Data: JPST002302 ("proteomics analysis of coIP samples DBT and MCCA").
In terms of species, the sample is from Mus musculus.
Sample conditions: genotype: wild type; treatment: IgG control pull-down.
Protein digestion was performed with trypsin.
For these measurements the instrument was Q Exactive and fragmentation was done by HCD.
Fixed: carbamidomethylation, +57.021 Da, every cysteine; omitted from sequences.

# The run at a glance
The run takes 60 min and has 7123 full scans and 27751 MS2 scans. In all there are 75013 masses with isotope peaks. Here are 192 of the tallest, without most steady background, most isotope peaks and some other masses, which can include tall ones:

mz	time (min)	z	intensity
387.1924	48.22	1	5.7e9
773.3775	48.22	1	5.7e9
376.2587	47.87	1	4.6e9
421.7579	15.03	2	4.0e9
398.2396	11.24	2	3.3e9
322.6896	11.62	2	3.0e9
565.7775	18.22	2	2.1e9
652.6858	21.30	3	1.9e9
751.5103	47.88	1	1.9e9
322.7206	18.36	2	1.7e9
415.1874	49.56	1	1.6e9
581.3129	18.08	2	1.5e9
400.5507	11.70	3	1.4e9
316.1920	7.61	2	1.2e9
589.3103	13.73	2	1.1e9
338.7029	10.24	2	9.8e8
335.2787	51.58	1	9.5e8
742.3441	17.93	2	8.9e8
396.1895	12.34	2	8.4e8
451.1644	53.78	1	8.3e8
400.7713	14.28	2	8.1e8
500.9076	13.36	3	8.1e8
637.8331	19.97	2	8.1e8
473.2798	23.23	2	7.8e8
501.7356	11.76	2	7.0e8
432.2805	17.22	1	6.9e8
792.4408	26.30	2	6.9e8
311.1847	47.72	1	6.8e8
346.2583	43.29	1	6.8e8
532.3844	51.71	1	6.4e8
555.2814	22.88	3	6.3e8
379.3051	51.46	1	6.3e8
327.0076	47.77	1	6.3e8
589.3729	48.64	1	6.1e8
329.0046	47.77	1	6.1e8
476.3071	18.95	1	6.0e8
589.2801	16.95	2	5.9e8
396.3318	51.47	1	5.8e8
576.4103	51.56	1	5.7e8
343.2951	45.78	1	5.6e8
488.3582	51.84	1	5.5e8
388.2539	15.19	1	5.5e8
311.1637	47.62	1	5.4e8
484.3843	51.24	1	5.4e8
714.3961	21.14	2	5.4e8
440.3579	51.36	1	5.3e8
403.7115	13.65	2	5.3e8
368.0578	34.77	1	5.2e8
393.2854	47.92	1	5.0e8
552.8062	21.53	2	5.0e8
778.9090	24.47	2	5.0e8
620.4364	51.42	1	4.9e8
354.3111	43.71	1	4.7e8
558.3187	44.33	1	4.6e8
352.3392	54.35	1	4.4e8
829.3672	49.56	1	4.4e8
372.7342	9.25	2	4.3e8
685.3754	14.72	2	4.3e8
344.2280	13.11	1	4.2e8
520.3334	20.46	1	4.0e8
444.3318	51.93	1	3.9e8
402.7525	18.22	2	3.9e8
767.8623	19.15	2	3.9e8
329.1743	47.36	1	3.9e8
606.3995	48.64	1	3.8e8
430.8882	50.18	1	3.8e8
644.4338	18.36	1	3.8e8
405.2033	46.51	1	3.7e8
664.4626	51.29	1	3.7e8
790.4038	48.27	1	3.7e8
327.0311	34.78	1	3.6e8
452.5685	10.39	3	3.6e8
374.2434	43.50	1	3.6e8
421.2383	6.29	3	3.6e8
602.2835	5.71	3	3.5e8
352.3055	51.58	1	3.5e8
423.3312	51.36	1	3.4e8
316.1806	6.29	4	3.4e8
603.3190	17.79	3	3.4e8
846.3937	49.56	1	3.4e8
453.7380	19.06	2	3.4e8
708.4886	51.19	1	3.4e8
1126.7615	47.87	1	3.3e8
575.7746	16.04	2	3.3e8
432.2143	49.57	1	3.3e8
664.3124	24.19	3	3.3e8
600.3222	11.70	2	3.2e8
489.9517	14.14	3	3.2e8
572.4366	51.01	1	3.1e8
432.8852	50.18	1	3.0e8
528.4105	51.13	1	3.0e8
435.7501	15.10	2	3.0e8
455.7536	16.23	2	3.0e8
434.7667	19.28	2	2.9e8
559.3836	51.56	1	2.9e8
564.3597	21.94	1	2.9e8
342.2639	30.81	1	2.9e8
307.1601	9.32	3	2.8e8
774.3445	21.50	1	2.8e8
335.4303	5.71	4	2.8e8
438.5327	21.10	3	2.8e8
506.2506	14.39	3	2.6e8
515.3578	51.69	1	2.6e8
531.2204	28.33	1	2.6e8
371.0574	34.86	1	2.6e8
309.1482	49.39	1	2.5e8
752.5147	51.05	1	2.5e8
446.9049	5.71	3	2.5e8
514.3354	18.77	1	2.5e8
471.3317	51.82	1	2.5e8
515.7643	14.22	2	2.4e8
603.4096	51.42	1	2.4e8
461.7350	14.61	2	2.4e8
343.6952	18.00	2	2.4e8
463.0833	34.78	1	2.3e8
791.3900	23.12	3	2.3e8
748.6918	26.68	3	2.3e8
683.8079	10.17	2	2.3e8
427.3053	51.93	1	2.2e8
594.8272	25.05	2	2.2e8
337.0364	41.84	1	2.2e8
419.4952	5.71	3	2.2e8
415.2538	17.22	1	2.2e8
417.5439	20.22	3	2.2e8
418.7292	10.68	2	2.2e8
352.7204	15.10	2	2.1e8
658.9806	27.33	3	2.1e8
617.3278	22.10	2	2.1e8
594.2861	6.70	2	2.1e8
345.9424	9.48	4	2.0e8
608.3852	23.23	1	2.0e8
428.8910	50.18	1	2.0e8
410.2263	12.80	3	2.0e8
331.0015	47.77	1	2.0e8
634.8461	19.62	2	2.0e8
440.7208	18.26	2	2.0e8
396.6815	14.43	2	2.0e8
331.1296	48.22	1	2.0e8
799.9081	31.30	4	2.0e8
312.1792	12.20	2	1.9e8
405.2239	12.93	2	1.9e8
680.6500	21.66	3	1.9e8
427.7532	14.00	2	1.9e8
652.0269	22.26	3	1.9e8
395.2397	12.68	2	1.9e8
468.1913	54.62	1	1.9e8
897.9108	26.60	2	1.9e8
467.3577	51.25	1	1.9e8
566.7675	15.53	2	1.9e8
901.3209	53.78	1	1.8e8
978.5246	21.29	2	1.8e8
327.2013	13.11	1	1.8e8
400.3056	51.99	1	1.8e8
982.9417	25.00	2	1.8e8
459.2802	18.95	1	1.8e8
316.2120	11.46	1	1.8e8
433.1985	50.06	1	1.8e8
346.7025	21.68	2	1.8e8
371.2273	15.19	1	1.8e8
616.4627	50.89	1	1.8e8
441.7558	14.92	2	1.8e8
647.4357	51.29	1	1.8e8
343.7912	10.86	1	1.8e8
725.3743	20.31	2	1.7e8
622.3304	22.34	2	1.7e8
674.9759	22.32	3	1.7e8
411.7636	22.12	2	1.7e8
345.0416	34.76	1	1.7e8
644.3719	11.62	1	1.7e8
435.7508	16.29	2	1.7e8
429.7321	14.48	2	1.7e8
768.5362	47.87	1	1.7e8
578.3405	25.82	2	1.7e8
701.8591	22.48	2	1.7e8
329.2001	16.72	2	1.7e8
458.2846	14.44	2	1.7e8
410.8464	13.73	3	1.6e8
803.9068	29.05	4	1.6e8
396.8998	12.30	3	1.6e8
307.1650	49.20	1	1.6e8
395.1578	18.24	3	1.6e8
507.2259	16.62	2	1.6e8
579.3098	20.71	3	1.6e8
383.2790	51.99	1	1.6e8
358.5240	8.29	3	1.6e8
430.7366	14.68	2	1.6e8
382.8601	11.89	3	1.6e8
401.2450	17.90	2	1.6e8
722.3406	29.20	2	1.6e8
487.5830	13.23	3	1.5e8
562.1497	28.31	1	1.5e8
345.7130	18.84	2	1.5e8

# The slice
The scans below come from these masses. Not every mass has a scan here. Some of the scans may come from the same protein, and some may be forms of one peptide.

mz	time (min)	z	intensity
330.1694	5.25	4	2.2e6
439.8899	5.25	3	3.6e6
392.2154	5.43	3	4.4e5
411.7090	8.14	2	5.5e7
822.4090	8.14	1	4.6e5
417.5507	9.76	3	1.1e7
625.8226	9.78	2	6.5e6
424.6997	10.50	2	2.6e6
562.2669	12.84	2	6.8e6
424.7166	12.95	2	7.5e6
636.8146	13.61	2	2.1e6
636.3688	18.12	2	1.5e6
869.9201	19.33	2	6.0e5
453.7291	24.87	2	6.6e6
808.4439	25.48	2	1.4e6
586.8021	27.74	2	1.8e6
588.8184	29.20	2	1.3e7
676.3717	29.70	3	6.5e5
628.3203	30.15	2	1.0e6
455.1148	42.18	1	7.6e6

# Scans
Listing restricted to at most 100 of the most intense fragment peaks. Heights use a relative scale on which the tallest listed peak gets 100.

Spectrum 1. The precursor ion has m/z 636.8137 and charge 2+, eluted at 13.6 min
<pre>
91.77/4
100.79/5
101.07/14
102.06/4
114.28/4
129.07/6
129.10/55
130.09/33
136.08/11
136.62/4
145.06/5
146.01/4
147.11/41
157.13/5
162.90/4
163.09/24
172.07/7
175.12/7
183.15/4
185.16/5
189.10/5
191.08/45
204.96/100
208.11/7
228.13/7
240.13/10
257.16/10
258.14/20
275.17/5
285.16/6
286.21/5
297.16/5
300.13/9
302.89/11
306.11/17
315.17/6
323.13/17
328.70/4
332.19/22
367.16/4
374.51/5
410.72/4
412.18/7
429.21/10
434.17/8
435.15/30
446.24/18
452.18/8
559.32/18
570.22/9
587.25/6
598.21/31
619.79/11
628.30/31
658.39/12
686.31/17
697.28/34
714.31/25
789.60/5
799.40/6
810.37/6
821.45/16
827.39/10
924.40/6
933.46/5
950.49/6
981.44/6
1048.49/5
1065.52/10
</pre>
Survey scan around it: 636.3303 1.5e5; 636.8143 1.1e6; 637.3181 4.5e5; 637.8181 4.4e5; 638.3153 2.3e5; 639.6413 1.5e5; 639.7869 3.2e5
Proposed peptide: no peptide assigned

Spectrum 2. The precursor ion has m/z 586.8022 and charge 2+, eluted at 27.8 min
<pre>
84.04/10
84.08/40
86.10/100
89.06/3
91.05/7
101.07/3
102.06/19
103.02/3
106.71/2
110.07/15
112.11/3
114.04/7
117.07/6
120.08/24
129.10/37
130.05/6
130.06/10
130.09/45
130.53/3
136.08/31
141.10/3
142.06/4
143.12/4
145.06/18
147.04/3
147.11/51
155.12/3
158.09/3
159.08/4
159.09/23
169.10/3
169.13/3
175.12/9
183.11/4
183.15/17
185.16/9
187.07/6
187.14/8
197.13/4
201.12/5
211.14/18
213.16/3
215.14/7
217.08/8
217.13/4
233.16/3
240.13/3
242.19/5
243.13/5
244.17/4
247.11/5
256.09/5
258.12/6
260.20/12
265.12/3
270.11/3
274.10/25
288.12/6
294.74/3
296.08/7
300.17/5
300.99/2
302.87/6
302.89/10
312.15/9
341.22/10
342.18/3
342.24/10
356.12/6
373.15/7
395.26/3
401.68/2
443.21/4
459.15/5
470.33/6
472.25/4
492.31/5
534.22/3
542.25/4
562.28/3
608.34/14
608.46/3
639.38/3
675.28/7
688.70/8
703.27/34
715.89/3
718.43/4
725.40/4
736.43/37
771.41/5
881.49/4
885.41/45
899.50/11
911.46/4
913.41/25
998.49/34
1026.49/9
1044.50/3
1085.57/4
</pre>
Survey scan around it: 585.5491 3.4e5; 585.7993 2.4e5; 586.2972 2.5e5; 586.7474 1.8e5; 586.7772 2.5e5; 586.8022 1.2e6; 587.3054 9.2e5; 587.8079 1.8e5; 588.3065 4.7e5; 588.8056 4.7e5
Proposed peptide: no reliable match

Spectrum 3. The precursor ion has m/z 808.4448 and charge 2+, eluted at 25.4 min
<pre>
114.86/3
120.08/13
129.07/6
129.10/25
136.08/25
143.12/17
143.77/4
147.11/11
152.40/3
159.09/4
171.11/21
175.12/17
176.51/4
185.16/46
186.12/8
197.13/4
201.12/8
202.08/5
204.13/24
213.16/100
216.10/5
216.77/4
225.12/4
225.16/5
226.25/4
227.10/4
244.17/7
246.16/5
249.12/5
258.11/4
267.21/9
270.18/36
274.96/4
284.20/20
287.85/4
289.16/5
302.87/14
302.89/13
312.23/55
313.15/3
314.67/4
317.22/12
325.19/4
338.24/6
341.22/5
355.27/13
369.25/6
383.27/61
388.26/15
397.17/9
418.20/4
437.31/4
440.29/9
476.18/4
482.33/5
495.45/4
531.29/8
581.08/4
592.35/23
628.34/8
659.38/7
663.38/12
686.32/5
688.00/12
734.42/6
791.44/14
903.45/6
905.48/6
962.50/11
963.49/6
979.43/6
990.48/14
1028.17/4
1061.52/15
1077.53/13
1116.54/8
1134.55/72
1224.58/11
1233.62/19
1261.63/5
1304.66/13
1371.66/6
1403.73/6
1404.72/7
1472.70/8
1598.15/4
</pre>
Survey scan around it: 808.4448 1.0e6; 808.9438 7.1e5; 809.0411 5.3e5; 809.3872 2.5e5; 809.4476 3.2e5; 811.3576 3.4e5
Proposed peptide: VLVAVGN(+0.98)GNGAAGFAIGK (fairly high)
Protein: Small ribosomal subunit protein uS5m (Mrps5, Q99N87)
What each peak is:
147.11 → y1
204.13 → y2
317.22 → y3
388.26 → y4
592.35 → y6
663.38 → y7
734.42 → y8
791.44 → y9
905.48 → y10
962.50 → y11
1077.53 → y12
1134.55 → y13
1233.62 → y14
1304.66 → y15
1403.73 → y16
213.16 → b2
312.23 → b3
383.27 → b4
482.33 → b5
129.10 → y1-H2O
186.12 → y2-H2O
185.16 → a2
355.27 → a4
129.07 → int(GA)
143.12 → int(VA-CO)
171.11 → int(VA)
270.18 → int(VAV)
284.20 → int(LVA)
120.08 → immonium F

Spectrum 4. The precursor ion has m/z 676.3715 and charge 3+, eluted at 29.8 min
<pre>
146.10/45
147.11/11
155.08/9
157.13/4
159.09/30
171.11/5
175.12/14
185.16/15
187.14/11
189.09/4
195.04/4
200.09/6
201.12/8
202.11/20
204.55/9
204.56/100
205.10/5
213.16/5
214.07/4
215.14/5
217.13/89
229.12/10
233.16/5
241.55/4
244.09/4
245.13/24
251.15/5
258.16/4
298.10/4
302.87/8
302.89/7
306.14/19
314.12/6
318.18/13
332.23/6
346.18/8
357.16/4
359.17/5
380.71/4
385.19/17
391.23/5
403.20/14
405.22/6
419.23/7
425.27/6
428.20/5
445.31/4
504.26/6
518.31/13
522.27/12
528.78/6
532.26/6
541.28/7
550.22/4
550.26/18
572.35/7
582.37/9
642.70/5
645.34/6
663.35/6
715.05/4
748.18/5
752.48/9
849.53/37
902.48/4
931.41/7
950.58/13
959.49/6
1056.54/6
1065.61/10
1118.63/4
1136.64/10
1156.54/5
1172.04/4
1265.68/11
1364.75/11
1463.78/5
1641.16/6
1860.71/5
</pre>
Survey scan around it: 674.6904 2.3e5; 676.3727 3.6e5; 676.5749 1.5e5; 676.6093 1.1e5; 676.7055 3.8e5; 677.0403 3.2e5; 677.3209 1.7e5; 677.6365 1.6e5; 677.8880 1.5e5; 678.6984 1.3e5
Proposed peptide: (+26.02)-AFTGFIVEADTPGIHIGKK (fairly high)
Protein: Medium-chain specific acyl-CoA dehydrogenase, mitochondrial (Acadm, P45952)
What each peak is:
147.11 → y1
332.23 → y3
445.31 → y4
582.37 → y5
752.48 → y7
849.53 → y8
425.27 → y8^2+
950.58 → y9
1065.61 → y10
1136.64 → y11
1265.68 → y12
1364.75 → y13
245.13 → b2
346.18 → b3
403.20 → b4
550.26 → b5
663.35 → b6
1118.63 → y11-H2O
385.19 → b4-H2O
532.26 → b5-H2O
645.34 → b6-H2O
217.13 → a2
318.18 → a3
522.27 → a5
306.14 → int(FTG)
405.22 → int(PGIH)
419.23 → int(TGFI)
518.31 → int(PGIHI)

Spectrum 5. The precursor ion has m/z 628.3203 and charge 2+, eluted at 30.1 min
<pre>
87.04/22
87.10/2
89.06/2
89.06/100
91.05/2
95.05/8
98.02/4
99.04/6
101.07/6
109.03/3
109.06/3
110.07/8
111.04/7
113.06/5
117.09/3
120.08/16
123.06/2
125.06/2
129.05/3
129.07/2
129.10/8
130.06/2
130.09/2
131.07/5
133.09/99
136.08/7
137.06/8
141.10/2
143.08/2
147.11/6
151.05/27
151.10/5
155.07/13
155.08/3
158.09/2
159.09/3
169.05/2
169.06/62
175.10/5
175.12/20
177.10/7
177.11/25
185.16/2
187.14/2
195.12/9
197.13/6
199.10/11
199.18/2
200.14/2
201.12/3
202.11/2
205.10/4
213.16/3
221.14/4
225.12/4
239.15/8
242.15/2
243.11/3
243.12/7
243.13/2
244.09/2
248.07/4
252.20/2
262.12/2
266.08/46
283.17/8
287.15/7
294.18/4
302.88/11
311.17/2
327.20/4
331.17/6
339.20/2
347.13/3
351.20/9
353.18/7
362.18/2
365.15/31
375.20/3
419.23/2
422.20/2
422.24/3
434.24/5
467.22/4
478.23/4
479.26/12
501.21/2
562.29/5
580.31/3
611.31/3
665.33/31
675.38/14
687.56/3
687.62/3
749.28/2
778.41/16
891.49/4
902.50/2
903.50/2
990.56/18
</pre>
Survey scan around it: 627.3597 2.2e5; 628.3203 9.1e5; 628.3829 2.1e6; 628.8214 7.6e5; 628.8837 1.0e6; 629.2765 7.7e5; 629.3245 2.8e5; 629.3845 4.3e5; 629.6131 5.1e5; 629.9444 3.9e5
Proposed peptide: ENVLIGEGAGFK, carrying a sodium ion in place of a proton (+21.982 Da) at an undetermined site (fairly high)
Protein: Medium-chain specific acyl-CoA dehydrogenase, mitochondrial (Acadm, P45952)
What each peak is:
147.11 → y1
294.18 → y2
351.20 → y3
422.24 → y4
479.26 → y5
665.33 → y7
778.41 → y8
891.49 → y9
990.56 → y10
266.08 → b2
365.15 → b3
478.23 → b4
129.10 → y1-H2O
130.09 → y1-NH3
248.07 → b2-H2O
347.13 → b3-H2O
244.09 → int(GEG)
327.20 → int(NVL)
120.08 → immonium F

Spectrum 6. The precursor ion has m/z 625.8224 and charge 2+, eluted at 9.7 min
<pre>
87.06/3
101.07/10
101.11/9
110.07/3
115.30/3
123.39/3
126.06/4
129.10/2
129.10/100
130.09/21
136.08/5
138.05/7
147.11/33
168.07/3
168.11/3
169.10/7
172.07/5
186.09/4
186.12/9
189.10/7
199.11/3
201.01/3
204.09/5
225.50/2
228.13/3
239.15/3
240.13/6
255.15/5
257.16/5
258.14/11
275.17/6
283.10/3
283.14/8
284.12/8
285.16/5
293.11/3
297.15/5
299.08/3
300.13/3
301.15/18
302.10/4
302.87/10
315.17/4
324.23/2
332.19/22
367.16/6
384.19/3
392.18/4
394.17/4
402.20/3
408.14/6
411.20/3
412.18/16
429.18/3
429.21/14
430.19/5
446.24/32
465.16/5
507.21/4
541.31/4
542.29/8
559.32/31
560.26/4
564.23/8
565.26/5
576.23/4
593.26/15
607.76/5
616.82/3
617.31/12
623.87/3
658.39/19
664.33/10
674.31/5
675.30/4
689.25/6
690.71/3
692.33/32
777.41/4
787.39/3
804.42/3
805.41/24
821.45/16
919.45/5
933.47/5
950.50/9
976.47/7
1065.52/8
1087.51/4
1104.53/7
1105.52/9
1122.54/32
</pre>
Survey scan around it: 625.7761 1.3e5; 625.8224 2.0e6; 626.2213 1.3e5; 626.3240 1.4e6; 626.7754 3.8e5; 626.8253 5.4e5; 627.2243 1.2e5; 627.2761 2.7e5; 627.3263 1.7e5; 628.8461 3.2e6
Proposed peptide: KGDEYVINGQK (high)
Protein: Medium-chain specific acyl-CoA dehydrogenase, mitochondrial (Acadm, P45952)
What each peak is:
147.11 → y1
275.17 → y2
332.19 → y3
446.24 → y4
559.32 → y5
658.39 → y6
821.45 → y7
950.50 → y8
1065.52 → y9
1122.54 → y10
186.12 → b2
301.15 → b3
430.19 → b4
593.26 → b5
692.33 → b6
805.41 → b7
919.45 → b8
976.47 → b9
1104.53 → b10
129.10 → y1-H2O
130.09 → y1-NH3
257.16 → y2-H2O
258.14 → y2-NH3
315.17 → y3-NH3
429.21 → y4-NH3
542.29 → y5-NH3
804.42 → y7-NH3
933.47 → y8-NH3
1105.52 → y10-NH3
168.11 → b2-H2O
169.10 → b2-NH3
283.14 → b3-H2O
284.12 → b3-NH3
412.18 → b4-H2O
576.23 → b5-NH3
674.31 → b6-H2O
675.30 → b6-NH3
787.39 → b7-H2O
1087.51 → b10-NH3
101.11 → a1
402.20 → a4
565.26 → a5
664.33 → a6
777.41 → a7
616.82 → precursor-H2O^2+
617.31 → precursor-NH3^2+
172.07 → int(NG)
186.09 → int(GQ)
228.13 → int(IN)
285.16 → int(ING)
293.11 → int(EY)
300.13 → int(NGQ)
302.10 → int(GDE)
392.18 → int(EYV)
408.14 → int(DEY)
465.16 → int(GDEY)
507.21 → int(DEYV)
87.06 → immonium N
101.07 → immonium Q
136.08 → immonium Y

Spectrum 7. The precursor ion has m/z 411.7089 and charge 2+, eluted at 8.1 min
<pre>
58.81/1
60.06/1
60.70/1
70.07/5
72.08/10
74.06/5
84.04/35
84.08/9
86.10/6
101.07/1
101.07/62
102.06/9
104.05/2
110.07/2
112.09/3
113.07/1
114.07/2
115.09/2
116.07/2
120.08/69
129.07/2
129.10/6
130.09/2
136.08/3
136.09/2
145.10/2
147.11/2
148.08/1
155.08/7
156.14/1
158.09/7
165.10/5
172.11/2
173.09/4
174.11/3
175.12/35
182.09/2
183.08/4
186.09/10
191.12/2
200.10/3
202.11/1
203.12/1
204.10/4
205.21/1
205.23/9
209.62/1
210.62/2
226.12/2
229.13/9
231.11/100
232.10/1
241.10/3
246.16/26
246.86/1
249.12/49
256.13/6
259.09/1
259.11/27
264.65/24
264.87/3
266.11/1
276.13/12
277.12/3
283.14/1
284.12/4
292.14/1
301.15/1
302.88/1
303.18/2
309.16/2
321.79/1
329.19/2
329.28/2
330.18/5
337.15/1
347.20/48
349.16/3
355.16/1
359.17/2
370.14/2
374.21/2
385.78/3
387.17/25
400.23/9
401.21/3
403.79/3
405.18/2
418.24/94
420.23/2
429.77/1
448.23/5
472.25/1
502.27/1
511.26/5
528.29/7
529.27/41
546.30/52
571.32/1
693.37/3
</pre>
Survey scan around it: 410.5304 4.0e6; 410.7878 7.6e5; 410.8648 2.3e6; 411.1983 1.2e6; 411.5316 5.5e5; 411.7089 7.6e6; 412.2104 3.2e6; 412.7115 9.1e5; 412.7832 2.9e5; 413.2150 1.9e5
Proposed peptide: EFQATAR (high)
Protein: Medium-chain specific acyl-CoA dehydrogenase, mitochondrial (Acadm, P45952)
What each peak is:
175.12 → y1
246.16 → y2
347.20 → y3
418.24 → y4
209.62 → y4^2+
546.30 → y5
693.37 → y6
277.12 → b2
405.18 → b3
158.09 → y1-NH3
229.13 → y2-NH3
329.19 → y3-H2O
330.18 → y3-NH3
400.23 → y4-H2O
401.21 → y4-NH3
528.29 → y5-H2O
529.27 → y5-NH3
264.65 → y5-H2O^2+
259.11 → b2-H2O
387.17 → b3-H2O
102.06 → a1
249.12 → a2
145.10 → int(AT-CO)
155.08 → int(AT-H2O)
172.11 → int(QA-CO)
173.09 → int(AT)
200.10 → int(QA)
276.13 → int(FQ)
283.14 → int(QAT-H2O)
301.15 → int(QAT)
74.06 → immonium T
84.04 → immonium E-H2O
101.07 → immonium Q
112.09 → immonium R-NH3
120.08 → immonium F

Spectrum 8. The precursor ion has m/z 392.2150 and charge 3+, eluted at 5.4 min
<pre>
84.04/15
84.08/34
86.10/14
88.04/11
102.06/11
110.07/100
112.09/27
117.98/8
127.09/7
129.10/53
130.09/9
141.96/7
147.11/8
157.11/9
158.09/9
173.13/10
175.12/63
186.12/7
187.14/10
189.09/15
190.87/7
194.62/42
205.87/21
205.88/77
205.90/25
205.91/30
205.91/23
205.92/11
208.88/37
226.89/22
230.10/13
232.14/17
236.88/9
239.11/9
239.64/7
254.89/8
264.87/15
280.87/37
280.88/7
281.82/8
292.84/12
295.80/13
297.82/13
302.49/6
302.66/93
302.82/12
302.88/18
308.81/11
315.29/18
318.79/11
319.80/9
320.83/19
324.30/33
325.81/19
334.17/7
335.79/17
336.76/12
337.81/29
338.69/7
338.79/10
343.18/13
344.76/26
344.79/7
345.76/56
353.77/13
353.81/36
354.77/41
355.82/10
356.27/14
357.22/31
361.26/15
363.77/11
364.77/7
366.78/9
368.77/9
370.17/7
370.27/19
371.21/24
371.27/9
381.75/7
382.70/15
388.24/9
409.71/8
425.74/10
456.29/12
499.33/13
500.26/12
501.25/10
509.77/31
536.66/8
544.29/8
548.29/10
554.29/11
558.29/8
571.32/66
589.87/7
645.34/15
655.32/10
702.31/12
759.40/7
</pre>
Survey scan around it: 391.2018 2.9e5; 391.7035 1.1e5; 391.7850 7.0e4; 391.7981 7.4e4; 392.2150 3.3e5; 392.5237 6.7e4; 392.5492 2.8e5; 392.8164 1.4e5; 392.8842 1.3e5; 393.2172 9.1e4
Proposed peptide: RTVVDSEGRR (high)
Protein: HCLS1-associated protein X-1 (Hax1, O35387)
What each peak is:
175.12 → y1
388.24 → y3
194.62 → y3^2+
302.66 → y5^2+
409.71 → y7^2+
509.77 → y9^2+
357.22 → b3
456.29 → b4
571.32 → b5
157.11 → y1-H2O
158.09 → y1-NH3
371.21 → y3-NH3
500.26 → y4-NH3
702.31 → y6-NH3
554.29 → b5-NH3
84.04 → immonium E-H2O
88.04 → immonium D
102.06 → immonium E
112.09 → immonium R-NH3

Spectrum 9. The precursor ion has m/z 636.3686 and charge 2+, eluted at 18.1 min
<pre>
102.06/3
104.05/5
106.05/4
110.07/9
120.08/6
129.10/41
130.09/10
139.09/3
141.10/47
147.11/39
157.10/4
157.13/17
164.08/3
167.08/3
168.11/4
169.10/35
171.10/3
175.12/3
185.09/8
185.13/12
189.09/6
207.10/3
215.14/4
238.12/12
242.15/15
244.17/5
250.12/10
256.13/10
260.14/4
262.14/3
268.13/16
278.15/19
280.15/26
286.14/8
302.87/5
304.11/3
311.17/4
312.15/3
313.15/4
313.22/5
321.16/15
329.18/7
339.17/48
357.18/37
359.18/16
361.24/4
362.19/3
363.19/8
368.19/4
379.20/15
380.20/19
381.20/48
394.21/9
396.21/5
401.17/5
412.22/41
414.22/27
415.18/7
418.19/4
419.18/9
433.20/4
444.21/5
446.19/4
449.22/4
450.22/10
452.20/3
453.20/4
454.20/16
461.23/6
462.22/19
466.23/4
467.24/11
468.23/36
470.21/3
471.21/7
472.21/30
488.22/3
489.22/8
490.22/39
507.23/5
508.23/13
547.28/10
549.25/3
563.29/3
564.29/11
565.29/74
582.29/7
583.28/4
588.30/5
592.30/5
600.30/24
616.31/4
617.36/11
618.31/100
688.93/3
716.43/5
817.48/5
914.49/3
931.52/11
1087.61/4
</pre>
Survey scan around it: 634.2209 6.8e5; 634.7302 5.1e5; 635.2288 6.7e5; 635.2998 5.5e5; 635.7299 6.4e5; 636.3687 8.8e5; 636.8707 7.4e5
Proposed peptide: ALGVNTVGAQTLK (fairly high)
Protein: L-serine dehydratase/L-threonine deaminase (Sds, Q8VBT2)
What each peak is:
147.11 → y1
361.24 → y3
617.36 → y6
716.43 → y7
817.48 → y8
931.52 → y9
1087.61 → y11
185.13 → b2
242.15 → b3
129.10 → y1-H2O
130.09 → y1-NH3
914.49 → y9-NH3
157.13 → a2

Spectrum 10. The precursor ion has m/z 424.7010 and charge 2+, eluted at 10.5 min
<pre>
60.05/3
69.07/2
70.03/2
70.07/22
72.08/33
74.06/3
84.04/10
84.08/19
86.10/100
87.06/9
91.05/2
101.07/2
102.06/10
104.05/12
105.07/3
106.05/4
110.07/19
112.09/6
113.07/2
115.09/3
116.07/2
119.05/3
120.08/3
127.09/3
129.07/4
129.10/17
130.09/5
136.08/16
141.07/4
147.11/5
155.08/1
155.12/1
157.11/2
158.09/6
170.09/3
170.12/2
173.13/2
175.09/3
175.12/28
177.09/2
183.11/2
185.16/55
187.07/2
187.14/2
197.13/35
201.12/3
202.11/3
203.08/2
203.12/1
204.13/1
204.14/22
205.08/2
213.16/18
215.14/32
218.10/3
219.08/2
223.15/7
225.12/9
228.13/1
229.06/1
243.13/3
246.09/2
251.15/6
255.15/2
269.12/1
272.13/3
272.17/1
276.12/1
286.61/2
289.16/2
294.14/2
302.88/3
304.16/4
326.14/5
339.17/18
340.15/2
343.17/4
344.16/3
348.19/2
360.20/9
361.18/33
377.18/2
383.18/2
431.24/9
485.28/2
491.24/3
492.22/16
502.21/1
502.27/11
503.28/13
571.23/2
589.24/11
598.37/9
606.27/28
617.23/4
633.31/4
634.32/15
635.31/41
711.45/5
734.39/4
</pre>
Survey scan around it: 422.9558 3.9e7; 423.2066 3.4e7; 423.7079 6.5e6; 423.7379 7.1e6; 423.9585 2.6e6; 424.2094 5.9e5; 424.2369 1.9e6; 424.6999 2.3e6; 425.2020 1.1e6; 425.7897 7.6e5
Proposed peptide: ELNMGQ(+0.98)R (high)
Protein: Medium-chain specific acyl-CoA dehydrogenase, mitochondrial (Acadm, P45952)
What each peak is:
175.12 → y1
304.16 → y2
361.18 → y3
492.22 → y4
606.27 → y5
243.13 → b2
157.11 → y1-H2O
158.09 → y1-NH3
343.17 → y3-H2O
344.16 → y3-NH3
589.24 → y5-NH3
225.12 → b2-H2O
339.17 → b3-H2O
340.15 → b3-NH3
102.06 → a1
215.14 → a2
84.04 → immonium E-H2O
86.10 → immonium L/I
87.06 → immonium N
104.05 → immonium M
112.09 → immonium R-NH3

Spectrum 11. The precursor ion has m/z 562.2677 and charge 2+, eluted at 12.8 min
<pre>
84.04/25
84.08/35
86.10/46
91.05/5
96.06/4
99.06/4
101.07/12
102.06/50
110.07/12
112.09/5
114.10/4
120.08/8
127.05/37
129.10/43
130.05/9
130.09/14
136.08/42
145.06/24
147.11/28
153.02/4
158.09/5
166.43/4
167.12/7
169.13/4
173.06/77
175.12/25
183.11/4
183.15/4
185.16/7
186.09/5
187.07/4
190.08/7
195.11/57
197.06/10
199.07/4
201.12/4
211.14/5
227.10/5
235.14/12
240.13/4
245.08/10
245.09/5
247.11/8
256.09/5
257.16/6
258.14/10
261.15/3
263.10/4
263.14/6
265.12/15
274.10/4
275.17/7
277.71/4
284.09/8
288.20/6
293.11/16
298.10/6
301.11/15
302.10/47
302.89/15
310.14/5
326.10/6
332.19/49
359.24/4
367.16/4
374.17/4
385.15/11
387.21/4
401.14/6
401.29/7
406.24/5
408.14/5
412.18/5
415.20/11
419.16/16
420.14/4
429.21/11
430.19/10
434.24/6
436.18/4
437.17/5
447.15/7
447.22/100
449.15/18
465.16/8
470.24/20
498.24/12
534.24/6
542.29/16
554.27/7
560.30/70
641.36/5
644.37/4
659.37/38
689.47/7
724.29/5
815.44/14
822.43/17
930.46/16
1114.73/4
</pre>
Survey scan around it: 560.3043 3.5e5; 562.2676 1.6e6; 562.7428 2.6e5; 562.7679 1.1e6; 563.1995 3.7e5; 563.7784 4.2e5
Relative to scan 6, this peptide measures about 127.11 Da lighter. Shared peaks include that scan's y1, y2 and y3.
Proposed peptide: GDEYVIN(+0.98)GQK (high)
Protein: Medium-chain specific acyl-CoA dehydrogenase, mitochondrial (Acadm, P45952)
What each peak is:
147.11 → y1
275.17 → y2
332.19 → y3
447.22 → y4
560.30 → y5
659.37 → y6
822.43 → y7
173.06 → b2
302.10 → b3
465.16 → b4
129.10 → y1-H2O
130.09 → y1-NH3
257.16 → y2-H2O
258.14 → y2-NH3
429.21 → y4-H2O
430.19 → y4-NH3
284.09 → b3-H2O
447.15 → b4-H2O
145.06 → a2
274.10 → a3
437.17 → a4
158.09 → int(GQ-CO)
186.09 → int(GQ)
235.14 → int(YV-CO)
245.08 → int(DE)
263.14 → int(YV)
265.12 → int(EY-CO)
293.11 → int(EY)
301.11 → int(N(+0.98)GQ)
408.14 → int(DEY)
84.04 → immonium E-H2O
84.08 → immonium K-NH3
86.10 → immonium L/I
101.07 → immonium Q
102.06 → immonium E
136.08 → immonium Y

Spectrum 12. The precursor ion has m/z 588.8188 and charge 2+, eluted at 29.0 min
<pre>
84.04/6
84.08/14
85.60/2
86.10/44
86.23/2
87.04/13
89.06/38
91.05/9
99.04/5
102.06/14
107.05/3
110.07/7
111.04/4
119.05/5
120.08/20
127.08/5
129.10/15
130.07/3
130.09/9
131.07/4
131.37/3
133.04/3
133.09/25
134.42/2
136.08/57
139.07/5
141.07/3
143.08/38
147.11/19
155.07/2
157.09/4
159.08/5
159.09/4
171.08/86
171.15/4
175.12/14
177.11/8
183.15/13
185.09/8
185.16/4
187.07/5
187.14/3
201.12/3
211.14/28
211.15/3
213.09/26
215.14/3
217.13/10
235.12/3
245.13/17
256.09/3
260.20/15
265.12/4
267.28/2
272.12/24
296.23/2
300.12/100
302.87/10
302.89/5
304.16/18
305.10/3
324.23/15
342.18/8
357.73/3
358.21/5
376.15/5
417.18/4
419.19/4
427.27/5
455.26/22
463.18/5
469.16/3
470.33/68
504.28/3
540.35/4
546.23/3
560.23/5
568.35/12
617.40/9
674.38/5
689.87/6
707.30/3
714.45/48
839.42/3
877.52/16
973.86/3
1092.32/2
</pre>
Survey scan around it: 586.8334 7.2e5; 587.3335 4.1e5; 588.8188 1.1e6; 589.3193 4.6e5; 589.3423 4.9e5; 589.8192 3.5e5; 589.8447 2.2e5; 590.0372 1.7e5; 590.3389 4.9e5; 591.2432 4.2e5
Proposed peptide: (+26.02)-SGEYPFPLIK (fairly high)
Protein: Medium-chain specific acyl-CoA dehydrogenase, mitochondrial (Acadm, P45952)
What each peak is:
147.11 → y1
260.20 → y2
470.33 → y4
617.40 → y5
714.45 → y6
357.73 → y6^2+
877.52 → y7
171.08 → b2
300.12 → b3
463.18 → b4
560.23 → b5
707.30 → b6
129.10 → y1-H2O
130.09 → y1-NH3
143.08 → a2
272.12 → a3
159.08 → int(GE-CO)
183.15 → int(PL-CO)
187.07 → int(GE)
211.14 → int(PL)
217.13 → int(PF-CO)
245.13 → int(PF)
324.23 → int(PLI)
342.18 → int(PFP)
358.21 → int(FPL)
455.26 → int(PFPL)
568.35 → int(PFPLI)
84.04 → immonium E-H2O
84.08 → immonium K-NH3
86.10 → immonium L/I
102.06 → immonium E
120.08 → immonium F
136.08 → immonium Y

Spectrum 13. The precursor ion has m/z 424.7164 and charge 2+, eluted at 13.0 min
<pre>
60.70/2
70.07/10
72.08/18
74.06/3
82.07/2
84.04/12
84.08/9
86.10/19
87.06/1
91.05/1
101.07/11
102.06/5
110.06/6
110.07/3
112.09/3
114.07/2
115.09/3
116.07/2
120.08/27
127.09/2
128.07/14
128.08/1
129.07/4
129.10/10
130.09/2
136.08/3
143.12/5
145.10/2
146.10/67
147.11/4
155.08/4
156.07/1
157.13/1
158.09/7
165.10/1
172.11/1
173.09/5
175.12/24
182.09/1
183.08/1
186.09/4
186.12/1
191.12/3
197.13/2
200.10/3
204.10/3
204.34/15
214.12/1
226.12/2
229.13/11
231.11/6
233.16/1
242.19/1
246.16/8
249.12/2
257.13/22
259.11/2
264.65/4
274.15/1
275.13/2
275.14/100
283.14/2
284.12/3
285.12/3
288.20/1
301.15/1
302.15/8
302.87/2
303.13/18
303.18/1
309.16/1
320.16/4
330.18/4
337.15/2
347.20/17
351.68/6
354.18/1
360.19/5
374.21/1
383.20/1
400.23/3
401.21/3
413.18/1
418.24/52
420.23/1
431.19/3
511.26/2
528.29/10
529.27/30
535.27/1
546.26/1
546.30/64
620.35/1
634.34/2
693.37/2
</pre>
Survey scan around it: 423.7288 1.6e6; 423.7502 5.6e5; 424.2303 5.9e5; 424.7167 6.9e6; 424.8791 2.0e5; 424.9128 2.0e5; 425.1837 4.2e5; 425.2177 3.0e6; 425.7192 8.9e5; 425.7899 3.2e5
Compared with scan 7, this peptide measures about 26.01 Da heavier. The peaks in common include that scan's y1, y2, y3, y4, y5 and y6. Moved by the same mass: scan 7's b2 to 303.13, b3 to 431.19.
Proposed peptide: (+26.02)-EFQATAR (fairly high)
Protein: Medium-chain specific acyl-CoA dehydrogenase, mitochondrial (Acadm, P45952)
What each peak is:
175.12 → y1
246.16 → y2
347.20 → y3
418.24 → y4
546.30 → y5
693.37 → y6
156.07 → b1
303.13 → b2
431.19 → b3
158.09 → y1-NH3
229.13 → y2-NH3
330.18 → y3-NH3
400.23 → y4-H2O
401.21 → y4-NH3
528.29 → y5-H2O
529.27 → y5-NH3
264.65 → y5-H2O^2+
285.12 → b2-H2O
413.18 → b3-H2O
128.07 → a1
275.14 → a2
145.10 → int(AT-CO)
155.08 → int(AT-H2O)
172.11 → int(QA-CO)
173.09 → int(AT)
200.10 → int(QA)
283.14 → int(QAT-H2O)
301.15 → int(QAT)
74.06 → immonium T
84.04 → immonium E-H2O
101.07 → immonium Q
102.06 → immonium E
112.09 → immonium R-NH3
120.08 → immonium F

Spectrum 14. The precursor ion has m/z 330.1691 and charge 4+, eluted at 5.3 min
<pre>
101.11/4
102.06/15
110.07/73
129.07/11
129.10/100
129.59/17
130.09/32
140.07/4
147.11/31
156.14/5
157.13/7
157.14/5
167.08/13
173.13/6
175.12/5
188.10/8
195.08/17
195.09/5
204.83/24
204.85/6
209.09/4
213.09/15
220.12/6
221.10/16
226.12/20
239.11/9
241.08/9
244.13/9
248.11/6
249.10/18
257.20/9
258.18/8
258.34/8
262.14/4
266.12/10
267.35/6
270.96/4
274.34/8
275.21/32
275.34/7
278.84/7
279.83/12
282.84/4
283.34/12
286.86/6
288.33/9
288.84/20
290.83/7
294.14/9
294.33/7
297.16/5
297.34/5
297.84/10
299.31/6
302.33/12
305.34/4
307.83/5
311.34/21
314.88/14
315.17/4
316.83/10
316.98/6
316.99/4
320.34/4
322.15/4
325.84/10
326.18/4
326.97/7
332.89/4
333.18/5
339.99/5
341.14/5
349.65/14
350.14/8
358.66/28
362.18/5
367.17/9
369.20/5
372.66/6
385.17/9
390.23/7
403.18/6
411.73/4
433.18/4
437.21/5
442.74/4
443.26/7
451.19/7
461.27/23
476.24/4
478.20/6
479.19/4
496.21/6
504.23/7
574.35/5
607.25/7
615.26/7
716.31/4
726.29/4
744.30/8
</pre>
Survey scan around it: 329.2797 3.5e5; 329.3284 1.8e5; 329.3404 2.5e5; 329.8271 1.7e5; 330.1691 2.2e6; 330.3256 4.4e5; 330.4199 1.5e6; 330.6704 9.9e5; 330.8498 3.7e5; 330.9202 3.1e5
Proposed peptide: (-17.03)-QETHQHLADKK (high)
Protein: Small ribosomal subunit protein uS5m (Mrps5, Q99N87)
What each peak is:
147.11 → y1
275.21 → y2
390.23 → y3
461.27 → y4
574.35 → y5
326.18 → y8^3+
241.08 → b2
479.19 → b4
607.25 → b5
744.30 → b6
372.66 → b6^2+
129.10 → y1-H2O
130.09 → y1-NH3
257.20 → y2-H2O
258.18 → y2-NH3
129.59 → y2-NH3^2+
443.26 → y4-H2O
411.73 → y7-NH3^2+
726.29 → b6-H2O
213.09 → a2
451.19 → a4
716.31 → a6
315.17 → int(ADK)
367.17 → int(THQ)
403.18 → int(HQH)
437.21 → int(HLAD)
496.21 → int(ETHQ)
504.23 → int(THQH)
101.11 → immonium K
102.06 → immonium E
110.07 → immonium H

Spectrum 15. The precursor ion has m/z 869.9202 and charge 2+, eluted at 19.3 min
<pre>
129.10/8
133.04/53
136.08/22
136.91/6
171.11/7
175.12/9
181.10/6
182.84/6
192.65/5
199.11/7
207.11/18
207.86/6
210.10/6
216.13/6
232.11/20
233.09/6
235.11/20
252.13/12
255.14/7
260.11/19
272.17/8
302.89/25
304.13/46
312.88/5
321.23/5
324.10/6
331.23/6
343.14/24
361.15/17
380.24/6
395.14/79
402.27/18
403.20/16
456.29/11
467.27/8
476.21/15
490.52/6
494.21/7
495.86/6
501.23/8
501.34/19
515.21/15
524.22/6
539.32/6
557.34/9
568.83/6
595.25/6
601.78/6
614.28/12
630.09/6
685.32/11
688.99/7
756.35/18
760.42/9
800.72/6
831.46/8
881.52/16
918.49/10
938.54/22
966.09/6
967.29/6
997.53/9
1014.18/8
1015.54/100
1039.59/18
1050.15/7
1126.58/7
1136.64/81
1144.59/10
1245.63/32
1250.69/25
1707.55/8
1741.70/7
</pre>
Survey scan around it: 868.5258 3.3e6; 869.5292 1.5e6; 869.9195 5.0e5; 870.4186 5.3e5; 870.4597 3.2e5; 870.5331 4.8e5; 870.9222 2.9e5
Proposed peptide: AYCVTEPSAGSDVAAIK (high)
Protein: Medium-chain specific acyl-CoA dehydrogenase, mitochondrial (Acadm, P45952)
What each peak is:
331.23 → y3
402.27 → y4
501.34 → y5
760.42 → y8
831.46 → y9
918.49 → y10
1015.54 → y11
1144.59 → y12
1245.63 → y13
235.11 → b2
395.14 → b3
494.21 → b4
595.25 → b5
129.10 → y1-H2O
997.53 → y11-H2O
1126.58 → y12-H2O
207.11 → a2
343.14 → int(CVT-H2O)
361.15 → int(CVT)
515.21 → int(PSAGSD)
524.22 → int(YCVT)
133.04 → immonium C(cam)
136.08 → immonium Y

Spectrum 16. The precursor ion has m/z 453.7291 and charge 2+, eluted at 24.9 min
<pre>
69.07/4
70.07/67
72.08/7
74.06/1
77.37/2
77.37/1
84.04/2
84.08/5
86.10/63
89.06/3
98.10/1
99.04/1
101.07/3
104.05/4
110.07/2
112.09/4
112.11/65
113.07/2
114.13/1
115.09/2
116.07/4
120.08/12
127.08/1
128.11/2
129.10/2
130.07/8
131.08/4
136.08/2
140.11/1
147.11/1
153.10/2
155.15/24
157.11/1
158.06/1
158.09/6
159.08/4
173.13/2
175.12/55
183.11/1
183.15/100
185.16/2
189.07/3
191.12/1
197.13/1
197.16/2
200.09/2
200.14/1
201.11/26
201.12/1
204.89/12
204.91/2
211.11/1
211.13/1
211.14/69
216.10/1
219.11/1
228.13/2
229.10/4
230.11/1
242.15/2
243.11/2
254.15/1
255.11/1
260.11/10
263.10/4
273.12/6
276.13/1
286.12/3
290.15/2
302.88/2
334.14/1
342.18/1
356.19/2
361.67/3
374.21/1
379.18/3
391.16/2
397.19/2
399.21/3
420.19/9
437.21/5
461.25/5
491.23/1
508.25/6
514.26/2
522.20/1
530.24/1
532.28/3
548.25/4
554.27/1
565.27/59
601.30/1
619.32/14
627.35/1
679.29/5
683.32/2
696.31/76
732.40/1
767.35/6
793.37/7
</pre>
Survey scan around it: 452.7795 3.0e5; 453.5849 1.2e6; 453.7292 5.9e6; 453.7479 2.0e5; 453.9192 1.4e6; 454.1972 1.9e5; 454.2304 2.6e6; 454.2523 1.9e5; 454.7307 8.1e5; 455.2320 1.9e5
Proposed peptide: (+26.02)-IAMGAFDR (fairly high)
Protein: Medium-chain specific acyl-CoA dehydrogenase, mitochondrial (Acadm, P45952)
What each peak is:
175.12 → y1
290.15 → y2
437.21 → y3
508.25 → y4
565.27 → y5
696.31 → y6
767.35 → y7
140.11 → b1
211.14 → b2
342.18 → b3
399.21 → b4
157.11 → y1-H2O
158.09 → y1-NH3
273.12 → y2-NH3
420.19 → y3-NH3
491.23 → y4-NH3
548.25 → y5-NH3
679.29 → y6-NH3
112.11 → a1
183.15 → a2
189.07 → int(MG)
191.12 → int(AF-CO)
219.11 → int(AF)
260.11 → int(AMG)
263.10 → int(FD)
276.13 → int(GAF)
334.14 → int(AFD)
391.16 → int(GAFD)
86.10 → immonium L/I
104.05 → immonium M
112.09 → immonium R-NH3
120.08 → immonium F

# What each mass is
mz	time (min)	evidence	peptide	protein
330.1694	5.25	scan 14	(-17.03)-QETHQHLADKK	Mrps5
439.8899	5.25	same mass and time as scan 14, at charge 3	(-17.03)-QETHQHLADKK	Mrps5
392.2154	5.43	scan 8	RTVVDSEGRR	Hax1
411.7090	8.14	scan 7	EFQATAR	Acadm
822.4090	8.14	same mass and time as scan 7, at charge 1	EFQATAR	Acadm
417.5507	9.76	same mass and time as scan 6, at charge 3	KGDEYVINGQK	Acadm
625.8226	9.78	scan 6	KGDEYVINGQK	Acadm
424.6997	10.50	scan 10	ELNMGQ(+0.98)R	Acadm
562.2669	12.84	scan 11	GDEYVIN(+0.98)GQK	Acadm
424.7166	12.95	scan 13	(+26.02)-EFQATAR	Acadm
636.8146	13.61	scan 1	no label	-
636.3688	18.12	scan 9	ALGVNTVGAQTLK	Sds
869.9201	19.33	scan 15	AYCVTEPSAGSDVAAIK	Acadm
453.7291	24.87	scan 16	(+26.02)-IAMGAFDR	Acadm
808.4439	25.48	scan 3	VLVAVGN(+0.98)GNGAAGFAIGK	Mrps5
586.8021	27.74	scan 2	no label	-
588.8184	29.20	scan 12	(+26.02)-SGEYPFPLIK	Acadm
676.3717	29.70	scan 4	(+26.02)-AFTGFIVEADTPGIHIGKK	Acadm
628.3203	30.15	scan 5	ENVLIGEGAGFK and a sodium ion in place of a proton (+21.982 Da), position not fixed by the fragments	Acadm
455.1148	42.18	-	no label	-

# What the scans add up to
- Scans 3 and 14: 2 peptides of Small ribosomal subunit protein uS5m (Mrps5, Q99N87). These scans cover residues 245-262 and 358-368 of its 432 residues.
- Scans 4, 5, 6, 7, 10, 11, 12, 13, 15 and 16: 9 peptides of Medium-chain specific acyl-CoA dehydrogenase, mitochondrial (Acadm, P45952). These scans cover residues 47-53, 70-79, 157-173, 179-189, 218-243 and 260-279 of its 421 residues.